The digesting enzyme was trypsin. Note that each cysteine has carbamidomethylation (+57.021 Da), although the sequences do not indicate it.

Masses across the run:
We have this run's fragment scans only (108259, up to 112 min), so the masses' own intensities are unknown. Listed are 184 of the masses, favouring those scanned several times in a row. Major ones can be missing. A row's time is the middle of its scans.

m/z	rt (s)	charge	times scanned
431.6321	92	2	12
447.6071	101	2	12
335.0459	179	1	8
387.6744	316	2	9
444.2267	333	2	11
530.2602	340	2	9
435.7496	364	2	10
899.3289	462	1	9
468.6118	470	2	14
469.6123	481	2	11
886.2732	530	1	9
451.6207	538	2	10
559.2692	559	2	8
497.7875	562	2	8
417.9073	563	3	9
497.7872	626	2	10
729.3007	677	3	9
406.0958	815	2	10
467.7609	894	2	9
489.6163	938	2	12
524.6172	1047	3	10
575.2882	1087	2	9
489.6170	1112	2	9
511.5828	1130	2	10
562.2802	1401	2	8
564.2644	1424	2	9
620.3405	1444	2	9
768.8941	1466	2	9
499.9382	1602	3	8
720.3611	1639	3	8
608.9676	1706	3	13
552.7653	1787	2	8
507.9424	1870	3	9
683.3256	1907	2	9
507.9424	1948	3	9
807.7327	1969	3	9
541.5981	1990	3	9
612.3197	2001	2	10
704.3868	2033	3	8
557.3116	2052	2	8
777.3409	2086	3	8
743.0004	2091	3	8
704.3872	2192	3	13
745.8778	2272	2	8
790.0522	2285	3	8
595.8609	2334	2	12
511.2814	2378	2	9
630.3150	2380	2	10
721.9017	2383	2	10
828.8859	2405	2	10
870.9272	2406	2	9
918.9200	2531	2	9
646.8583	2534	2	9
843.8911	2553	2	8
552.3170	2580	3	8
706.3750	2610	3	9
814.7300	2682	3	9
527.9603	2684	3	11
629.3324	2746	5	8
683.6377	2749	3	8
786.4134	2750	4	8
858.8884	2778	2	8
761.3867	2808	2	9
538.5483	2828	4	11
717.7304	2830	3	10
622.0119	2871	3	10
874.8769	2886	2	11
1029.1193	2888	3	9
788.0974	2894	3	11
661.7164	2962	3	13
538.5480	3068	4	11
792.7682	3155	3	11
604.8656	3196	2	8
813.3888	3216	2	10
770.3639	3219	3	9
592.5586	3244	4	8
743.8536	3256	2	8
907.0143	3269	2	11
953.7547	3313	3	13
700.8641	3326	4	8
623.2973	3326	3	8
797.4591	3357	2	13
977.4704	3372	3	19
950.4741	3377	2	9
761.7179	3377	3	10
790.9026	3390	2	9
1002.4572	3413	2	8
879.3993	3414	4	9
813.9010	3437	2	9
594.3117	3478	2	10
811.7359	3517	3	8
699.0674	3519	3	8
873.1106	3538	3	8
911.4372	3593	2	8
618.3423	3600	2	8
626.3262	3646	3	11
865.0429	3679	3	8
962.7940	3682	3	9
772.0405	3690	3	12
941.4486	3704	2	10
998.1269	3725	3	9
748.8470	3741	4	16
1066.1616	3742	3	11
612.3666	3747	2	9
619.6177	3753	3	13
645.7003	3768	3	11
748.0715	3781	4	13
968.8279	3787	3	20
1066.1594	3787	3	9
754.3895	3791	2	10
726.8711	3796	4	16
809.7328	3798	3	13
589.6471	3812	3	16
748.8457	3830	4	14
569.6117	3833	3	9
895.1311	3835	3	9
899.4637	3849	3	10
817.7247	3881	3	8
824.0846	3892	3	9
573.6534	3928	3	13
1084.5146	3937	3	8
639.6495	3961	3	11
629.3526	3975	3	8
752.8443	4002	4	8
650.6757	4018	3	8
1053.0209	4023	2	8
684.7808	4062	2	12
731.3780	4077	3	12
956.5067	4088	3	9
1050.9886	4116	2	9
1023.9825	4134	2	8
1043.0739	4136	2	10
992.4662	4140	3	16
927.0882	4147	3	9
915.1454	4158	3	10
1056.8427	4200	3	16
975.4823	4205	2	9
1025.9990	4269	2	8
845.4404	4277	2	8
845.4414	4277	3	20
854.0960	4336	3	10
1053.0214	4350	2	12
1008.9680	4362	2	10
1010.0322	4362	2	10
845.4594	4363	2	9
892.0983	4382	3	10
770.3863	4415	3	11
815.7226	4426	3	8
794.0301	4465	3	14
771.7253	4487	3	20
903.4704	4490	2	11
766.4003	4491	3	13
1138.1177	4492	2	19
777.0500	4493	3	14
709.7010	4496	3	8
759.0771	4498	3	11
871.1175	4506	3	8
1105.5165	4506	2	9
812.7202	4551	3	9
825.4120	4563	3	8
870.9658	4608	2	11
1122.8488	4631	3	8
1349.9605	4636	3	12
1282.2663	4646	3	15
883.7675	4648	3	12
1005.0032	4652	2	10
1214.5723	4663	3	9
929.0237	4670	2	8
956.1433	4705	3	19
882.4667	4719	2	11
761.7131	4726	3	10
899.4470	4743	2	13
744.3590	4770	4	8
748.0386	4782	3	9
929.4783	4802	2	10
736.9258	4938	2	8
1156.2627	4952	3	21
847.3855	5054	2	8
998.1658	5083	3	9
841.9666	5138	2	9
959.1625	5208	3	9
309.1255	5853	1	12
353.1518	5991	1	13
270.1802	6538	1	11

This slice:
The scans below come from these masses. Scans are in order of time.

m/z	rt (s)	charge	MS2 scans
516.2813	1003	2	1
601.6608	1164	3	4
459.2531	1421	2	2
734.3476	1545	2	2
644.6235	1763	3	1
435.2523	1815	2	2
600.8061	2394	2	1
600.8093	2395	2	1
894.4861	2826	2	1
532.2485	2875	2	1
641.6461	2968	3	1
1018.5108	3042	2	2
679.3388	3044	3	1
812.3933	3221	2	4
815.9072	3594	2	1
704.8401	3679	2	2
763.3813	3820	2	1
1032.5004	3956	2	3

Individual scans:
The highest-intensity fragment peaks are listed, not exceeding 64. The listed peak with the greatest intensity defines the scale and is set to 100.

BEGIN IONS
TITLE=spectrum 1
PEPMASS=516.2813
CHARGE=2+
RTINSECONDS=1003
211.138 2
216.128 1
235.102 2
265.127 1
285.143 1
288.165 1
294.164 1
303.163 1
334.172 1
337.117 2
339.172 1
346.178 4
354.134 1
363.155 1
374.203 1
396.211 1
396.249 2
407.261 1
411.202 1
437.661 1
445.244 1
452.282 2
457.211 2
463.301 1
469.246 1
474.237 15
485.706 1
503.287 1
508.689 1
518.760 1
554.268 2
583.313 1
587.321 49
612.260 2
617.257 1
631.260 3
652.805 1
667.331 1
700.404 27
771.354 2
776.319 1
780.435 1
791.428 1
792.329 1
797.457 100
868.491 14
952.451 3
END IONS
Fragment matches:
m/z 294.164: y5^2
m/z 346.178: y3
m/z 445.244: b4
m/z 452.282: internal PLIQ
m/z 457.211: y4-17
m/z 474.237: y4
m/z 587.321: y5
m/z 700.404: y6
m/z 780.435: y7-17
m/z 797.457: y7
m/z 868.491: y8
Interpretation: YAPLIQNGR
Estimated confidence: 0.99

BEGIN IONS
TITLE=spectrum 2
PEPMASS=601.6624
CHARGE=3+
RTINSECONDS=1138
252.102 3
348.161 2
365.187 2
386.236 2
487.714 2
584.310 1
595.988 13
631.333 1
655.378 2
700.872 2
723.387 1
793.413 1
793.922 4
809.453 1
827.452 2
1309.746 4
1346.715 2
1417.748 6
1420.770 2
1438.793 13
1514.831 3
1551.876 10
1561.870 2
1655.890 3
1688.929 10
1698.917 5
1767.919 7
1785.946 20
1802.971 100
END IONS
Fragment matches:
m/z 252.102: b2
m/z 348.161: b3-17
m/z 365.187: b3
m/z 386.236: y4
m/z 595.988: precursor-17^3
m/z 631.333: y7
m/z 655.378: y13^2
m/z 700.872: b13-17^2
m/z 793.413: b15^2
m/z 809.453: y9-18
m/z 827.452: y9
m/z 1309.746: y13
m/z 1346.715: b12
m/z 1417.748: b13
m/z 1420.770: y14-18
m/z 1438.793: y14
m/z 1551.876: y15
m/z 1688.929: y16
m/z 1802.971: precursor
Interpretation: NHIENIVRPVSSAPAAK
Estimated confidence: 0.99

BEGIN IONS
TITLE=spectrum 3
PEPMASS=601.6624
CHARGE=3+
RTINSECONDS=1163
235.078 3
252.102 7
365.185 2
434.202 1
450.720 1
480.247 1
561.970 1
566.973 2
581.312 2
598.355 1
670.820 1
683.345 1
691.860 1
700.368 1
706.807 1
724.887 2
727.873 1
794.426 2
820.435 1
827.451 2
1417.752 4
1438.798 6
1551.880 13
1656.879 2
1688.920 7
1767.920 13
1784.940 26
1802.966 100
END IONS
The same precursor as scan 2 and at about the same time. The peaks in common include scan 2's b13, y9, y14, y15 and y16.
Fragment matches:
m/z 480.247: b8-17^2
m/z 598.355: y12^2
m/z 700.368: b13-18^2
m/z 820.435: b7
m/z 827.451: y9
m/z 1417.752: b13
m/z 1438.798: y14
m/z 1551.880: y15
m/z 1656.879: b16
m/z 1688.920: y16
Interpretation: NHIENIVRPVSSAPAAK
Estimated confidence: 0.99

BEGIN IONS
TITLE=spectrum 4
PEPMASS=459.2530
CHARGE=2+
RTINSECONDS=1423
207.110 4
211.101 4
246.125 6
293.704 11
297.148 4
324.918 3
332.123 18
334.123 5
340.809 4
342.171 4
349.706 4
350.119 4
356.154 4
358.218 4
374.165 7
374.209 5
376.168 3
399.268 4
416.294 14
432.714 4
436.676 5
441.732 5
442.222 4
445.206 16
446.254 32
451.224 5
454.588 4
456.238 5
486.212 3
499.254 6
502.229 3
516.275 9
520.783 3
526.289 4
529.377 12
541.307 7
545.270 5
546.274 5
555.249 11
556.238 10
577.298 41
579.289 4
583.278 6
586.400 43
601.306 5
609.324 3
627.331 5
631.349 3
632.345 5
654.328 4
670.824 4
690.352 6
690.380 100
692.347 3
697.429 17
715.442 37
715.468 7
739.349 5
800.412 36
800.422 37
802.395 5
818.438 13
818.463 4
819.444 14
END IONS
Fragment matches:
m/z 332.123: internal MEA
m/z 445.206: internal LMEA
m/z 446.254: y4
m/z 502.229: internal QLME
m/z 577.298: y5
m/z 583.278: b5-18
m/z 601.306: b5
m/z 654.328: b6-18
m/z 690.380: y6
m/z 800.422: y7-18
m/z 818.438: y7
Interpretation: VQLMEAVK
Estimated confidence: 0.75

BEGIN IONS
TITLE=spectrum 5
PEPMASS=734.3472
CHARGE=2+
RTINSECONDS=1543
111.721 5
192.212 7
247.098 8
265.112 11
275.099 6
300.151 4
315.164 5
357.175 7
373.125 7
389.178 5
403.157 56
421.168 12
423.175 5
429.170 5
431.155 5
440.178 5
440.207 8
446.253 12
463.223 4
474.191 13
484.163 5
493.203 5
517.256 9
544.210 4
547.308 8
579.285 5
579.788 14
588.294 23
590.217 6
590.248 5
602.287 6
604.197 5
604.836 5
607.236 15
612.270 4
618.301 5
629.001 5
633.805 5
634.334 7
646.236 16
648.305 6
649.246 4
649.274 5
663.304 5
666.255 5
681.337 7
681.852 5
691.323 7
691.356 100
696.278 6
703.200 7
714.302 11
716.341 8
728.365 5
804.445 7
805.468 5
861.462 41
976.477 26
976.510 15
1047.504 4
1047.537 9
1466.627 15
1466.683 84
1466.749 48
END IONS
Fragment matches: -
Interpretation: unknown

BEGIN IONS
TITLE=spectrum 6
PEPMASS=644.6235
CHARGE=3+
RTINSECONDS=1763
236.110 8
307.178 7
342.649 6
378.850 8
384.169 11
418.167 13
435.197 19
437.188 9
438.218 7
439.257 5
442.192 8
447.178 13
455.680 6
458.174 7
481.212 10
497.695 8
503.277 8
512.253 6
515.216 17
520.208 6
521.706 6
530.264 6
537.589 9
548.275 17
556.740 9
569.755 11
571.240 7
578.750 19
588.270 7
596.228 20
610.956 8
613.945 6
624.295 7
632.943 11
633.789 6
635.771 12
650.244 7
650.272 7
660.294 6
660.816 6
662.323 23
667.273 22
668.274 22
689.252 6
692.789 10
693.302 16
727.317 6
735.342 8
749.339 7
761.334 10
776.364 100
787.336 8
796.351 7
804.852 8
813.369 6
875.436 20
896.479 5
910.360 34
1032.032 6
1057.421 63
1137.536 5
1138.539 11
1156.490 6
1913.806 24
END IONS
Fragment matches:
m/z 418.167: y3-17
m/z 435.197: y3
m/z 438.218: y7^2
m/z 447.178: b9-17^2
m/z 455.680: b9^2
m/z 481.212: b5
m/z 520.208: b10-18^2
m/z 548.275: y4
m/z 569.755: b11-18^2
m/z 578.750: b11^2
m/z 596.228: b6
m/z 624.295: y10-18^2
m/z 635.771: b12^2
m/z 650.244: b7-17
m/z 660.294: y11-17^2
m/z 662.323: y5
m/z 667.273: b7
m/z 692.789: b13^2
m/z 749.339: b14^2
m/z 776.364: y6
m/z 804.852: b15-17^2
m/z 813.369: b15^2
m/z 875.436: y7
m/z 910.360: b9
m/z 1057.421: b10
m/z 1137.536: y9
m/z 1156.490: b11
Interpretation: SHGAQDAQDFVNNIQCK
Estimated confidence: 0.99

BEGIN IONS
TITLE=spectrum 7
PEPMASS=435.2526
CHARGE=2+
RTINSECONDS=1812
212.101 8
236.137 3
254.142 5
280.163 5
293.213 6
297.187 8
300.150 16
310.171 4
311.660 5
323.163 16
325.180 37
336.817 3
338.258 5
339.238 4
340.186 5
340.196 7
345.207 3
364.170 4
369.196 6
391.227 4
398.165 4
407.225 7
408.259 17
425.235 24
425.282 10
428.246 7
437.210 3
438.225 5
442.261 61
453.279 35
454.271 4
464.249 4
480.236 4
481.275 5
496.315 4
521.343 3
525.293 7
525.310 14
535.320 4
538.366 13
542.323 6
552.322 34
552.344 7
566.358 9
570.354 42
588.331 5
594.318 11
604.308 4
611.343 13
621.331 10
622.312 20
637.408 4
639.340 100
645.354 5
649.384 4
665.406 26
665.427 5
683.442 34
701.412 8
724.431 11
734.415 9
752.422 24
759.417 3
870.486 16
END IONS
Fragment matches:
m/z 212.101: internal PN
m/z 300.150: b3
m/z 311.660: b6-17^2
m/z 339.238: internal LKP
m/z 340.196: internal KPN
m/z 345.207: y3
m/z 425.235: y4-17
m/z 428.246: b4
m/z 442.261: y4
m/z 453.279: internal LKPN
m/z 525.293: b5
m/z 570.354: y5
m/z 611.343: a6
m/z 621.331: b6-18
m/z 622.312: b6-17
m/z 639.340: b6
m/z 683.442: y6
m/z 724.431: a7
m/z 734.415: b7-18
m/z 752.422: b7
Interpretation: DALKPNLV
Estimated confidence: 0.75
Alternative assignments: DAIKPNLV 0.25
The I/L forms fit the peaks equally well.

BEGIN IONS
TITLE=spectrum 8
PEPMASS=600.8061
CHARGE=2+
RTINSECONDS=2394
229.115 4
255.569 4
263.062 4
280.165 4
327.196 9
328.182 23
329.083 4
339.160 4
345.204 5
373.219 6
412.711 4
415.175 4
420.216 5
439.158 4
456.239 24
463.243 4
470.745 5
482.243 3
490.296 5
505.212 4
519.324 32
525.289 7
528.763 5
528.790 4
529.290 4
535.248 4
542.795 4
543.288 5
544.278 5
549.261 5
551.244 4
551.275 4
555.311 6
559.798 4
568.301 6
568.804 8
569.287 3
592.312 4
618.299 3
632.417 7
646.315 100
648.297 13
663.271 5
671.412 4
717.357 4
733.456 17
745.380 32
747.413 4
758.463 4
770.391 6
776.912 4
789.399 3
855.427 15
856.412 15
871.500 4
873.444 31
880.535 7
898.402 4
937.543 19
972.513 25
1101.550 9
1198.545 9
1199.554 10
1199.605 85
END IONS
Fragment matches:
m/z 229.115: b2
m/z 327.196: internal VQV
m/z 328.182: b3
m/z 420.216: y3
m/z 456.239: b4
m/z 549.261: y4
m/z 551.275: y9^2
m/z 555.311: b5
m/z 592.312: precursor-17^2
m/z 646.315: y5
m/z 745.380: y6
m/z 855.427: y7-18
m/z 856.412: y7-17
m/z 873.444: y7
m/z 972.513: y8
m/z 1101.550: y9
Interpretation: VEVQVPESWK
Estimated confidence: 0.90

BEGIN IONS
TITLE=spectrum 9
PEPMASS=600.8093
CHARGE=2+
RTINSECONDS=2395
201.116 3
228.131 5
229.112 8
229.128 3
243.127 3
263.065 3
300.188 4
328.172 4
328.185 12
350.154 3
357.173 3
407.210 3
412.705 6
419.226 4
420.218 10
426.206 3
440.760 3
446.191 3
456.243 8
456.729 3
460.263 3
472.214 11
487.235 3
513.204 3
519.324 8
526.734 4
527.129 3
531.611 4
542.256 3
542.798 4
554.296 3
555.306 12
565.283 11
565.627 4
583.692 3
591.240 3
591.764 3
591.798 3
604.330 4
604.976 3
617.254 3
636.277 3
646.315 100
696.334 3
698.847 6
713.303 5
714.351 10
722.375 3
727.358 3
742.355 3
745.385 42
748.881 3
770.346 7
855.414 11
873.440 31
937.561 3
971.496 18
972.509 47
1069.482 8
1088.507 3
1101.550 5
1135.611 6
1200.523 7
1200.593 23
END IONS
The same precursor as scan 8 and at about the same time. Shared peaks include scan 8's b4, b5, y3, y5, y6, y7, y8 and y9.
Fragment matches:
m/z 228.131: internal VQ
m/z 300.188: a3
m/z 328.185: b3
m/z 357.173: internal EVQ
m/z 420.218: y3
m/z 456.243: b4
m/z 555.306: b5
m/z 646.315: y5
m/z 745.385: y6
m/z 873.440: y7
m/z 972.509: y8
m/z 1101.550: y9
Interpretation: VEVQVPESWK
Estimated confidence: 0.99

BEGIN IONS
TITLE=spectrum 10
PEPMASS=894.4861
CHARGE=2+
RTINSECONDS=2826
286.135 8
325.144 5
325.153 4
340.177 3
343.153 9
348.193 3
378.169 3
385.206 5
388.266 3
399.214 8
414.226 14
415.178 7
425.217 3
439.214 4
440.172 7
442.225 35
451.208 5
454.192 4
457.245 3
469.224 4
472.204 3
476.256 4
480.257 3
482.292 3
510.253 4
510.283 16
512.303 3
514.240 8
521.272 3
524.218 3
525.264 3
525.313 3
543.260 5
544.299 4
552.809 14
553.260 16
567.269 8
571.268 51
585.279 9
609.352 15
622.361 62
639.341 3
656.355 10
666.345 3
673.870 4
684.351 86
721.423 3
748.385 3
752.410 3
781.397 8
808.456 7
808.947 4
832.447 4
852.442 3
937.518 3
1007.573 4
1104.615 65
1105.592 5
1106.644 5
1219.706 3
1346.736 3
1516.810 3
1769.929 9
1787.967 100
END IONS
Fragment matches:
m/z 286.135: b3
m/z 325.153: b4-18
m/z 343.153: b4
m/z 385.206: internal DLGV
m/z 442.225: b5
m/z 476.256: internal PHIQ
m/z 525.313: y4
m/z 544.299: y10-17^2
m/z 552.809: y10^2
m/z 553.260: b6-18
m/z 571.268: b6
m/z 609.352: y11^2
m/z 622.361: y5
m/z 656.355: a7
m/z 666.345: b7-18
m/z 673.870: y12^2
m/z 684.351: b7
m/z 721.423: y6
m/z 748.385: b15-18^2
m/z 781.397: b8
m/z 808.456: y15^2
m/z 832.447: y7-17
m/z 852.442: b9
m/z 1007.573: y9
m/z 1104.615: y10
m/z 1346.736: y12
Interpretation: GDLGVEIPASQVPHIQK
Estimated confidence: 0.99

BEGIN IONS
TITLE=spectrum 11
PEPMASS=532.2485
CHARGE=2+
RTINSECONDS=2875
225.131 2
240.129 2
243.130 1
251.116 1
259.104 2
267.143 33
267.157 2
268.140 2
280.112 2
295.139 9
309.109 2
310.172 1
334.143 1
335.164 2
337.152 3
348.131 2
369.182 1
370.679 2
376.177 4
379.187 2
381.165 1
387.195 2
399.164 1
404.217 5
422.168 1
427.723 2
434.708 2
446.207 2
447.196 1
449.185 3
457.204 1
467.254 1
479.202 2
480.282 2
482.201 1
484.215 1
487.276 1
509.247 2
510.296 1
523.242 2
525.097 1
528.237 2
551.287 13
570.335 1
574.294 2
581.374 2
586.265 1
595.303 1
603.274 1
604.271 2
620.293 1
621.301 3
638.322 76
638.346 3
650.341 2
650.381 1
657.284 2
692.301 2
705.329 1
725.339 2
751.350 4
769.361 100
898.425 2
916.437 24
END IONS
Fragment matches:
m/z 267.143: y4-18^2
m/z 295.139: b2
m/z 376.177: y6-18^2
m/z 387.195: y3-17
m/z 404.217: y3
m/z 523.242: precursor-18^2
m/z 551.287: y4
m/z 621.301: y5-17
m/z 638.322: y5
m/z 751.350: y6-18
m/z 769.361: y6
m/z 898.425: y7-18
m/z 916.437: y7
Interpretation: FFMSFTQR
Estimated confidence: 0.99

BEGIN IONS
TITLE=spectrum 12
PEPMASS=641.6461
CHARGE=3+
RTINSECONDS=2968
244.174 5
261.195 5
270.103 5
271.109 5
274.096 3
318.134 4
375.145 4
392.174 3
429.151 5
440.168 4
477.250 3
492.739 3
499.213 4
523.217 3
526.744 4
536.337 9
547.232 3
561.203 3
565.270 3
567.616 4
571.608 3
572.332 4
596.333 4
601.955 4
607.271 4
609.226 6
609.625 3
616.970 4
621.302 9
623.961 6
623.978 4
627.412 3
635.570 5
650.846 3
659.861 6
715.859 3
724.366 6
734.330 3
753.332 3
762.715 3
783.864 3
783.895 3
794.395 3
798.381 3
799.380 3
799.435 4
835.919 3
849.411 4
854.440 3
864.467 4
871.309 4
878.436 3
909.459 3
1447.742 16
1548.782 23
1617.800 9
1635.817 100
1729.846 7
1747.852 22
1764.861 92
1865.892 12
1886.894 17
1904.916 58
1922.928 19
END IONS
Fragment matches:
m/z 270.103: b3-18
m/z 375.145: b4
m/z 536.337: y4
m/z 650.846: y10-18^2
m/z 659.861: y10^2
m/z 715.859: y11-17^2
m/z 724.366: y11^2
m/z 1447.742: y11
m/z 1548.782: y12
m/z 1617.800: y13-18
m/z 1635.817: y13
m/z 1747.852: y14-17
m/z 1764.861: y14
m/z 1865.892: y15
m/z 1922.928: precursor
Interpretation: GTESTEQYKTFDYLLK
Estimated confidence: 0.90

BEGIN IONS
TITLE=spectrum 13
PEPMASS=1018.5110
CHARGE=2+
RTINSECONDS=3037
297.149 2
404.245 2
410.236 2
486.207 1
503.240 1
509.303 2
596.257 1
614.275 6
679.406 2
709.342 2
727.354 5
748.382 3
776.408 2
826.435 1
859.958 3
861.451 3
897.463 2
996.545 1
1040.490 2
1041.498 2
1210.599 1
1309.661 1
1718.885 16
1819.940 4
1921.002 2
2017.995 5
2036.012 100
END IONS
Fragment matches:
m/z 404.245: y3
m/z 410.236: internal PAQI
m/z 596.257: b6-18
m/z 614.275: b6
m/z 709.342: b7-18
m/z 727.354: b7
m/z 748.382: y6
m/z 826.435: b8
m/z 859.958: y15^2
m/z 897.463: b9
m/z 996.545: b10
m/z 1040.490: y8
m/z 1041.498: y8 iso1
m/z 1210.599: y10
m/z 1309.661: y11
m/z 1718.885: y15
m/z 1819.940: y16
m/z 1921.002: y17
m/z 2036.012: precursor
Interpretation: DTTPAQIVAVYENTEKEK
Estimated confidence: 0.99

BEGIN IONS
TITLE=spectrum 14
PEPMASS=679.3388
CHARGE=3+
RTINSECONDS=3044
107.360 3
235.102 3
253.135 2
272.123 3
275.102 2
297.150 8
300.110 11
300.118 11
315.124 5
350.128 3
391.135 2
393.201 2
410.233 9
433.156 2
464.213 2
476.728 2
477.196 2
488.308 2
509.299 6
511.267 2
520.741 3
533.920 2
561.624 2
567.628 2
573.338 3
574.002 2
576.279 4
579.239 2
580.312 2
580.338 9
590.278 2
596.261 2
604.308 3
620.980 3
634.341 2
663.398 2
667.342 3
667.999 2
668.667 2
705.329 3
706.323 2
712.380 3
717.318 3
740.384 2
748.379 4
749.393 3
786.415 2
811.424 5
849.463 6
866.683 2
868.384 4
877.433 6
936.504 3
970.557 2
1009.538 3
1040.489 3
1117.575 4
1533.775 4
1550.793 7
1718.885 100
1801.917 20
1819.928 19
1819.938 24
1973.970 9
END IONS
The same neutral mass as scan 13, at another charge and at about the same time. The peaks in common include scan 13's y6, y8, y15 and y16.
Fragment matches:
m/z 300.118: b3-18
m/z 520.741: y8^2
m/z 596.261: b6-18
m/z 634.341: y5
m/z 748.379: y6
m/z 811.424: y14^2
m/z 877.433: y7
m/z 1040.489: y8
m/z 1533.775: y13-17
m/z 1550.793: y13
m/z 1718.885: y15
m/z 1801.917: y16-18
m/z 1819.938: y16
Interpretation: DTTPAQIVAVYENTEKEK
Estimated confidence: 0.90

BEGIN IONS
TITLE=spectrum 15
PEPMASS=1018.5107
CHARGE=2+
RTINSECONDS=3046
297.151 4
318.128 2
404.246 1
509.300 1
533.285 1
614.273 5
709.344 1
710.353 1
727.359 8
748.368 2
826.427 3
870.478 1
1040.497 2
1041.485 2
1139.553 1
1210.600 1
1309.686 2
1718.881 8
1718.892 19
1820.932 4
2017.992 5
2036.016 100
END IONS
The same precursor as scan 13 and at about the same time. Shared peaks include that scan's b6, b7, b8, y3, y8, y10, y11 and y15.
Fragment matches:
m/z 318.128: b3
m/z 404.246: y3
m/z 533.285: y4
m/z 614.273: b6
m/z 709.344: b7-18
m/z 727.359: b7
m/z 826.427: b8
m/z 1040.497: y8
m/z 1139.553: y9
m/z 1210.600: y10
m/z 1309.686: y11
m/z 1718.892: y15
m/z 2036.016: precursor
Interpretation: DTTPAQIVAVYENTEKEK
Estimated confidence: 0.90

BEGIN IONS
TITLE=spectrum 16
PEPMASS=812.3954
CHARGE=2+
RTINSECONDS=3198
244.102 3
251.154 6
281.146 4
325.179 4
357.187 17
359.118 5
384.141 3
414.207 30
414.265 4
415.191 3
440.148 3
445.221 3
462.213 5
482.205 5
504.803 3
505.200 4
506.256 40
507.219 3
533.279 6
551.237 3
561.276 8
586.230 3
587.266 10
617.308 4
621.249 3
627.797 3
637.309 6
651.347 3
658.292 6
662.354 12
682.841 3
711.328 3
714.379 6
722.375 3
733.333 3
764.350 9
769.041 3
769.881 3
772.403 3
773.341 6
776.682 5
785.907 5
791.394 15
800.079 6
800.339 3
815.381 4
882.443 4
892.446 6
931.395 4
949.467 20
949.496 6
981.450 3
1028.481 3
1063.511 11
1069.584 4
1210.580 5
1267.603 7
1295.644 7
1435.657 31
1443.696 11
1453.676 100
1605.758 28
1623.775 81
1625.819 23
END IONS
Fragment matches:
m/z 281.146: y2
m/z 357.187: b3
m/z 414.207: b4
m/z 506.256: y5
m/z 533.279: a5
m/z 561.276: b5
m/z 627.797: b12-18^2
m/z 658.292: b6-17
m/z 662.354: y6
m/z 791.394: y7
m/z 815.381: b8-18
m/z 892.446: y8
m/z 949.467: y9
m/z 1063.511: y10
m/z 1210.580: y11
m/z 1267.603: y12
m/z 1435.657: y13-18
m/z 1453.676: y13
m/z 1623.775: precursor
Interpretation: AVWGFNGTERPGAVY
Estimated confidence: 0.99

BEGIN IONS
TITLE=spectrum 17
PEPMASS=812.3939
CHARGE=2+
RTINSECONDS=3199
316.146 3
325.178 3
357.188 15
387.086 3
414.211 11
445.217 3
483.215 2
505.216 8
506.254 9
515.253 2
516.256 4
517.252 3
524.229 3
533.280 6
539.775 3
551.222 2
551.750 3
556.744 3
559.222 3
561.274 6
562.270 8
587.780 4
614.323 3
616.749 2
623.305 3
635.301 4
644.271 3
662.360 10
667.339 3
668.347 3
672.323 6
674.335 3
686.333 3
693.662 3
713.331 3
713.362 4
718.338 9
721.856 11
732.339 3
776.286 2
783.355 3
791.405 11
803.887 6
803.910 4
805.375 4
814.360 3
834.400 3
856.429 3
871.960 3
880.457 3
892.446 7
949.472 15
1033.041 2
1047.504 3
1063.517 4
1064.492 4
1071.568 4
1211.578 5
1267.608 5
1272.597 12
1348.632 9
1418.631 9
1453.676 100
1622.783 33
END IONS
The same precursor as scan 16 and at about the same time. Shared peaks include scan 16's y5, y6, y7, y8, y9, y10, y12 and y13.
Fragment matches:
m/z 357.188: b3
m/z 414.211: b4
m/z 505.216: internal WGFN
m/z 506.254: y5
m/z 533.280: a5
m/z 561.274: b5
m/z 662.360: y6
m/z 672.323: b13^2
m/z 713.362: b14-17^2
m/z 718.338: y13-18^2
m/z 721.856: b14^2
m/z 732.339: b7
m/z 791.405: y7
m/z 803.887: precursor-17^2
m/z 892.446: y8
m/z 949.472: y9
m/z 1063.517: y10
m/z 1267.608: y12
m/z 1272.597: b12
m/z 1453.676: y13
Interpretation: AVWGFNGTERPGAVY
Estimated confidence: 0.99

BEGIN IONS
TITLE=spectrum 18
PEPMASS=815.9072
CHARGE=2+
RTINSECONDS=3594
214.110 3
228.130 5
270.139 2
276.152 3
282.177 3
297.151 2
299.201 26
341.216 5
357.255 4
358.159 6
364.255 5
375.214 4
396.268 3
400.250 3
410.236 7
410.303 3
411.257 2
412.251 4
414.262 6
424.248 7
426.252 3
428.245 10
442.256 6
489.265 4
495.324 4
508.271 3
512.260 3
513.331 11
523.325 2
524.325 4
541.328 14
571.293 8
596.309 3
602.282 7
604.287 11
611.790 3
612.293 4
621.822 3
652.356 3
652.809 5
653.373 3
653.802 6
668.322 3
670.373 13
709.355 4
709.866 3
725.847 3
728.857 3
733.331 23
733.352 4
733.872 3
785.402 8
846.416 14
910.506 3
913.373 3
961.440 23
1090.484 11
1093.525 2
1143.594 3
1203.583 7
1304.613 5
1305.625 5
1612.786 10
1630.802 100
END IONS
Fragment matches:
m/z 276.152: y2
m/z 358.159: internal LED
m/z 375.214: y3
m/z 400.250: a5
m/z 410.236: b5-18
m/z 428.245: b5
m/z 489.265: y4
m/z 523.325: b6-18
m/z 541.328: b6
m/z 602.282: y10^2
m/z 604.287: y5
m/z 652.356: b7-18
m/z 652.809: y11^2
m/z 670.373: b7
m/z 709.355: y12^2
m/z 728.857: y13-18^2
m/z 733.331: y6
m/z 785.402: b8
m/z 846.416: y7
m/z 961.440: y8
m/z 1090.484: y9
m/z 1203.583: y10
m/z 1304.613: y11
m/z 1305.625: y11 iso1
m/z 1630.802: precursor
Interpretation: VGGITLEDIEDNVEK
Estimated confidence: 0.99

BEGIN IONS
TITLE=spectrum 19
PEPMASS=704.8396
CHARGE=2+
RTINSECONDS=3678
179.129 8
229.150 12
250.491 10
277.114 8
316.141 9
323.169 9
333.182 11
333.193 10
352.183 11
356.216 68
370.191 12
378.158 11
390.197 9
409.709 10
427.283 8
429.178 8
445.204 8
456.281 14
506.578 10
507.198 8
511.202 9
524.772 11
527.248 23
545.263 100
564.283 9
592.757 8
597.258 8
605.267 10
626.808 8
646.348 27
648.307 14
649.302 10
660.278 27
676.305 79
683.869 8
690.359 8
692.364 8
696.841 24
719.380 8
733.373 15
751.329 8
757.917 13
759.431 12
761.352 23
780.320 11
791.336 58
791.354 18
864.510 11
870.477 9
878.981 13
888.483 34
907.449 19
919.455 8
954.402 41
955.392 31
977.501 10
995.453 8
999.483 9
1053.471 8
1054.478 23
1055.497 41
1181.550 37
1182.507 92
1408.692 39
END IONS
Fragment matches:
m/z 333.193: y2
m/z 356.216: b3
m/z 527.248: y8^2
m/z 545.263: y4
m/z 648.307: y10^2
m/z 676.305: y5
m/z 733.373: b6
m/z 791.336: y6
m/z 954.402: y7
m/z 1053.471: y8
m/z 1182.507: y9
Interpretation: IIEVYDMPDWK
Estimated confidence: 0.99

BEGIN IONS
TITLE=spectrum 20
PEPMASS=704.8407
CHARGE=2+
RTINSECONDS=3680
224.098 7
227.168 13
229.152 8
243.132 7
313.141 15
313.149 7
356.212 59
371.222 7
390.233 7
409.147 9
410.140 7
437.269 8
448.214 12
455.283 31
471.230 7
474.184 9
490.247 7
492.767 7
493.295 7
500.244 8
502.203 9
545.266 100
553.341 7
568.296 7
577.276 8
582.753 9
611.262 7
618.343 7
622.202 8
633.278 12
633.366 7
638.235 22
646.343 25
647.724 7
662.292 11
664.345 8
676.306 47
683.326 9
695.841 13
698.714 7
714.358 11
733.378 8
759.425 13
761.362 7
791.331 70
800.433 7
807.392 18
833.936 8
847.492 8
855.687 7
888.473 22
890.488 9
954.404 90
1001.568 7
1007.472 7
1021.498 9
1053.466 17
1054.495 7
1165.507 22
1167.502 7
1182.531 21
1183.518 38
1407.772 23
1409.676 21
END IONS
Same precursor as scan 19 and at about the same time. Recurring here: that scan's b3, b6, y4, y5, y6, y7 and y8.
Fragment matches:
m/z 243.132: internal IE
m/z 356.212: b3
m/z 437.269: b4-18
m/z 448.214: y3
m/z 455.283: b4
m/z 545.266: y4
m/z 582.753: y9-18^2
m/z 618.343: b5
m/z 676.306: y5
m/z 695.841: precursor-18^2
m/z 733.378: b6
m/z 791.331: y6
m/z 954.404: y7
m/z 1053.466: y8
Interpretation: IIEVYDMPDWK
Estimated confidence: 0.99

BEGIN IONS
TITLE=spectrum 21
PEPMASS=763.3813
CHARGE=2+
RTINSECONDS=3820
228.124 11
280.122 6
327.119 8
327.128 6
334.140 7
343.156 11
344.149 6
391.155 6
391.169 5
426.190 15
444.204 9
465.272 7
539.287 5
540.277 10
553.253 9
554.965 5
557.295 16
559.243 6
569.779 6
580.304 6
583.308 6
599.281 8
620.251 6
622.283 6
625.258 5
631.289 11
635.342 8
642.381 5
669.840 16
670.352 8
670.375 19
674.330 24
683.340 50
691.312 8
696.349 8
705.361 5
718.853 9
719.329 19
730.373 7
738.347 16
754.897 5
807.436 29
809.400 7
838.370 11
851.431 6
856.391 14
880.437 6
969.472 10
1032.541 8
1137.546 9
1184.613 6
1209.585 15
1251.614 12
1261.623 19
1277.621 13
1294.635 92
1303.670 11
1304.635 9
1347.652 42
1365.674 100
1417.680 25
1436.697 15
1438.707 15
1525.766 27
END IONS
Fragment matches:
m/z 334.140: internal FDA
m/z 343.156: b3
m/z 426.190: b4-18
m/z 444.204: b4
m/z 539.287: b5-18
m/z 557.295: b5
m/z 583.308: y11-18^2
m/z 622.283: y6
m/z 642.381: a6
m/z 670.375: b6
m/z 674.330: b12-18^2
m/z 683.340: b12^2
m/z 718.853: b13^2
m/z 719.329: y7
m/z 807.436: b7
m/z 838.370: y8-18
m/z 856.391: y8
m/z 969.472: y9
m/z 1032.541: b9
m/z 1277.621: b11-17
m/z 1294.635: b11
m/z 1347.652: b12-18
m/z 1365.674: b12
m/z 1436.697: b13
Interpretation: NLDTLLHPQFDAAA
Estimated confidence: 0.99

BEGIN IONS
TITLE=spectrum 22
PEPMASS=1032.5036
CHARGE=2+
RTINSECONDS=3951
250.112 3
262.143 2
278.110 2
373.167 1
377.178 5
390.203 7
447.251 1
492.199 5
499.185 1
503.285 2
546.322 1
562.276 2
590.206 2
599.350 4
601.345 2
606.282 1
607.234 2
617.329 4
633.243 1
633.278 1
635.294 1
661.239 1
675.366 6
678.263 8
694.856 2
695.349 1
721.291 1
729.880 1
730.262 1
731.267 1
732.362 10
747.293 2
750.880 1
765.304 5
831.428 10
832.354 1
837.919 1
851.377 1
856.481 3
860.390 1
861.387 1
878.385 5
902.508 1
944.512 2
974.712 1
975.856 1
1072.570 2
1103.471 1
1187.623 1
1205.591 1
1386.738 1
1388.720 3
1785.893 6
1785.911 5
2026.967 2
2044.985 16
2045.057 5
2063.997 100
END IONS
Fragment matches:
m/z 278.110: b2
m/z 377.178: b3
m/z 390.203: y3
m/z 503.285: y4
m/z 590.206: b5-17
m/z 607.234: b5
m/z 617.329: y5
m/z 661.239: b6-17
m/z 678.263: b6
m/z 732.362: y6
m/z 747.293: b7-18
m/z 765.304: b7
m/z 831.428: y7
m/z 860.390: b8-18
m/z 861.387: b8-18 iso1
m/z 878.385: b8
m/z 944.512: y8
m/z 1072.570: y9
m/z 1103.471: b10-17
m/z 1386.738: y12
m/z 2063.997: precursor
Interpretation: NYVDDASLNQIVDNIQSR
Estimated confidence: 0.99

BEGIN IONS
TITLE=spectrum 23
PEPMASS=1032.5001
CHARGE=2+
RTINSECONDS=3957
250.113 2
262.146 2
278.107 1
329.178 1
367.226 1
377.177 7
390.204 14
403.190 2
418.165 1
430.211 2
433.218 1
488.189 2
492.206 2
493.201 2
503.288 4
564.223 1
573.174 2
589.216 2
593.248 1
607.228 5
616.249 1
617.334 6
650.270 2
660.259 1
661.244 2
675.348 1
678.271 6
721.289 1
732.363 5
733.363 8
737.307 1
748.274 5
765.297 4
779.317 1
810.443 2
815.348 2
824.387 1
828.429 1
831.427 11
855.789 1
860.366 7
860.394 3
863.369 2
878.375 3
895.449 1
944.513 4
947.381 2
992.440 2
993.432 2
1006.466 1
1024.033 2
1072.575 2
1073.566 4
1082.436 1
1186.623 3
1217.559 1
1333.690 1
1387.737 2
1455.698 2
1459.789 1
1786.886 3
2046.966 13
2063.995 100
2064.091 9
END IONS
Same precursor as scan 22 and at about the same time. The peaks in common include that scan's b8, y3, y4, y5, y6, y7, y8 and y9.
Fragment matches:
m/z 250.113: a2
m/z 262.146: y2
m/z 278.107: b2
m/z 329.178: internal IQS
m/z 377.177: b3
m/z 390.204: y3
m/z 492.206: b4
m/z 503.288: y4
m/z 589.216: b5-18
m/z 607.228: b5
m/z 617.334: y5
m/z 650.270: a6
m/z 660.259: b6-18
m/z 661.244: b6-17
m/z 678.271: b6
m/z 732.363: y6
m/z 737.307: a7
m/z 748.274: b7-17
m/z 765.297: b7
m/z 831.427: y7
m/z 860.366: b8-18
m/z 878.375: b8
m/z 944.513: y8
m/z 992.440: b9
m/z 1072.575: y9
m/z 1186.623: y10
m/z 1786.886: y16
m/z 2063.995: precursor
Interpretation: NYVDDASLNQIVDNIQSR
Estimated confidence: 0.99

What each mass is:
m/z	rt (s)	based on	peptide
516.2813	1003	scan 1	YAPLIQNGR
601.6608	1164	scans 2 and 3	NHIENIVRPVSSAPAAK
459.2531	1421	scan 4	VQLMEAVK (uncertain)
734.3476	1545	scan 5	unknown
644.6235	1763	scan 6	SHGAQDAQDFVNNIQCK
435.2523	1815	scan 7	DALKPNLV (I or L uncertain)
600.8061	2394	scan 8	VEVQVPESWK
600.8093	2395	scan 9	VEVQVPESWK
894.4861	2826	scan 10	GDLGVEIPASQVPHIQK
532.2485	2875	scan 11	FFMSFTQR
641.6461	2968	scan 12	GTESTEQYKTFDYLLK
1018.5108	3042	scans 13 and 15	DTTPAQIVAVYENTEKEK
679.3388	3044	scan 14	DTTPAQIVAVYENTEKEK
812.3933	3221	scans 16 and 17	AVWGFNGTERPGAVY
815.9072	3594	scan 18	VGGITLEDIEDNVEK
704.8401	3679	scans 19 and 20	IIEVYDMPDWK
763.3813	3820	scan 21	NLDTLLHPQFDAAA
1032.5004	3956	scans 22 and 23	NYVDDASLNQIVDNIQSR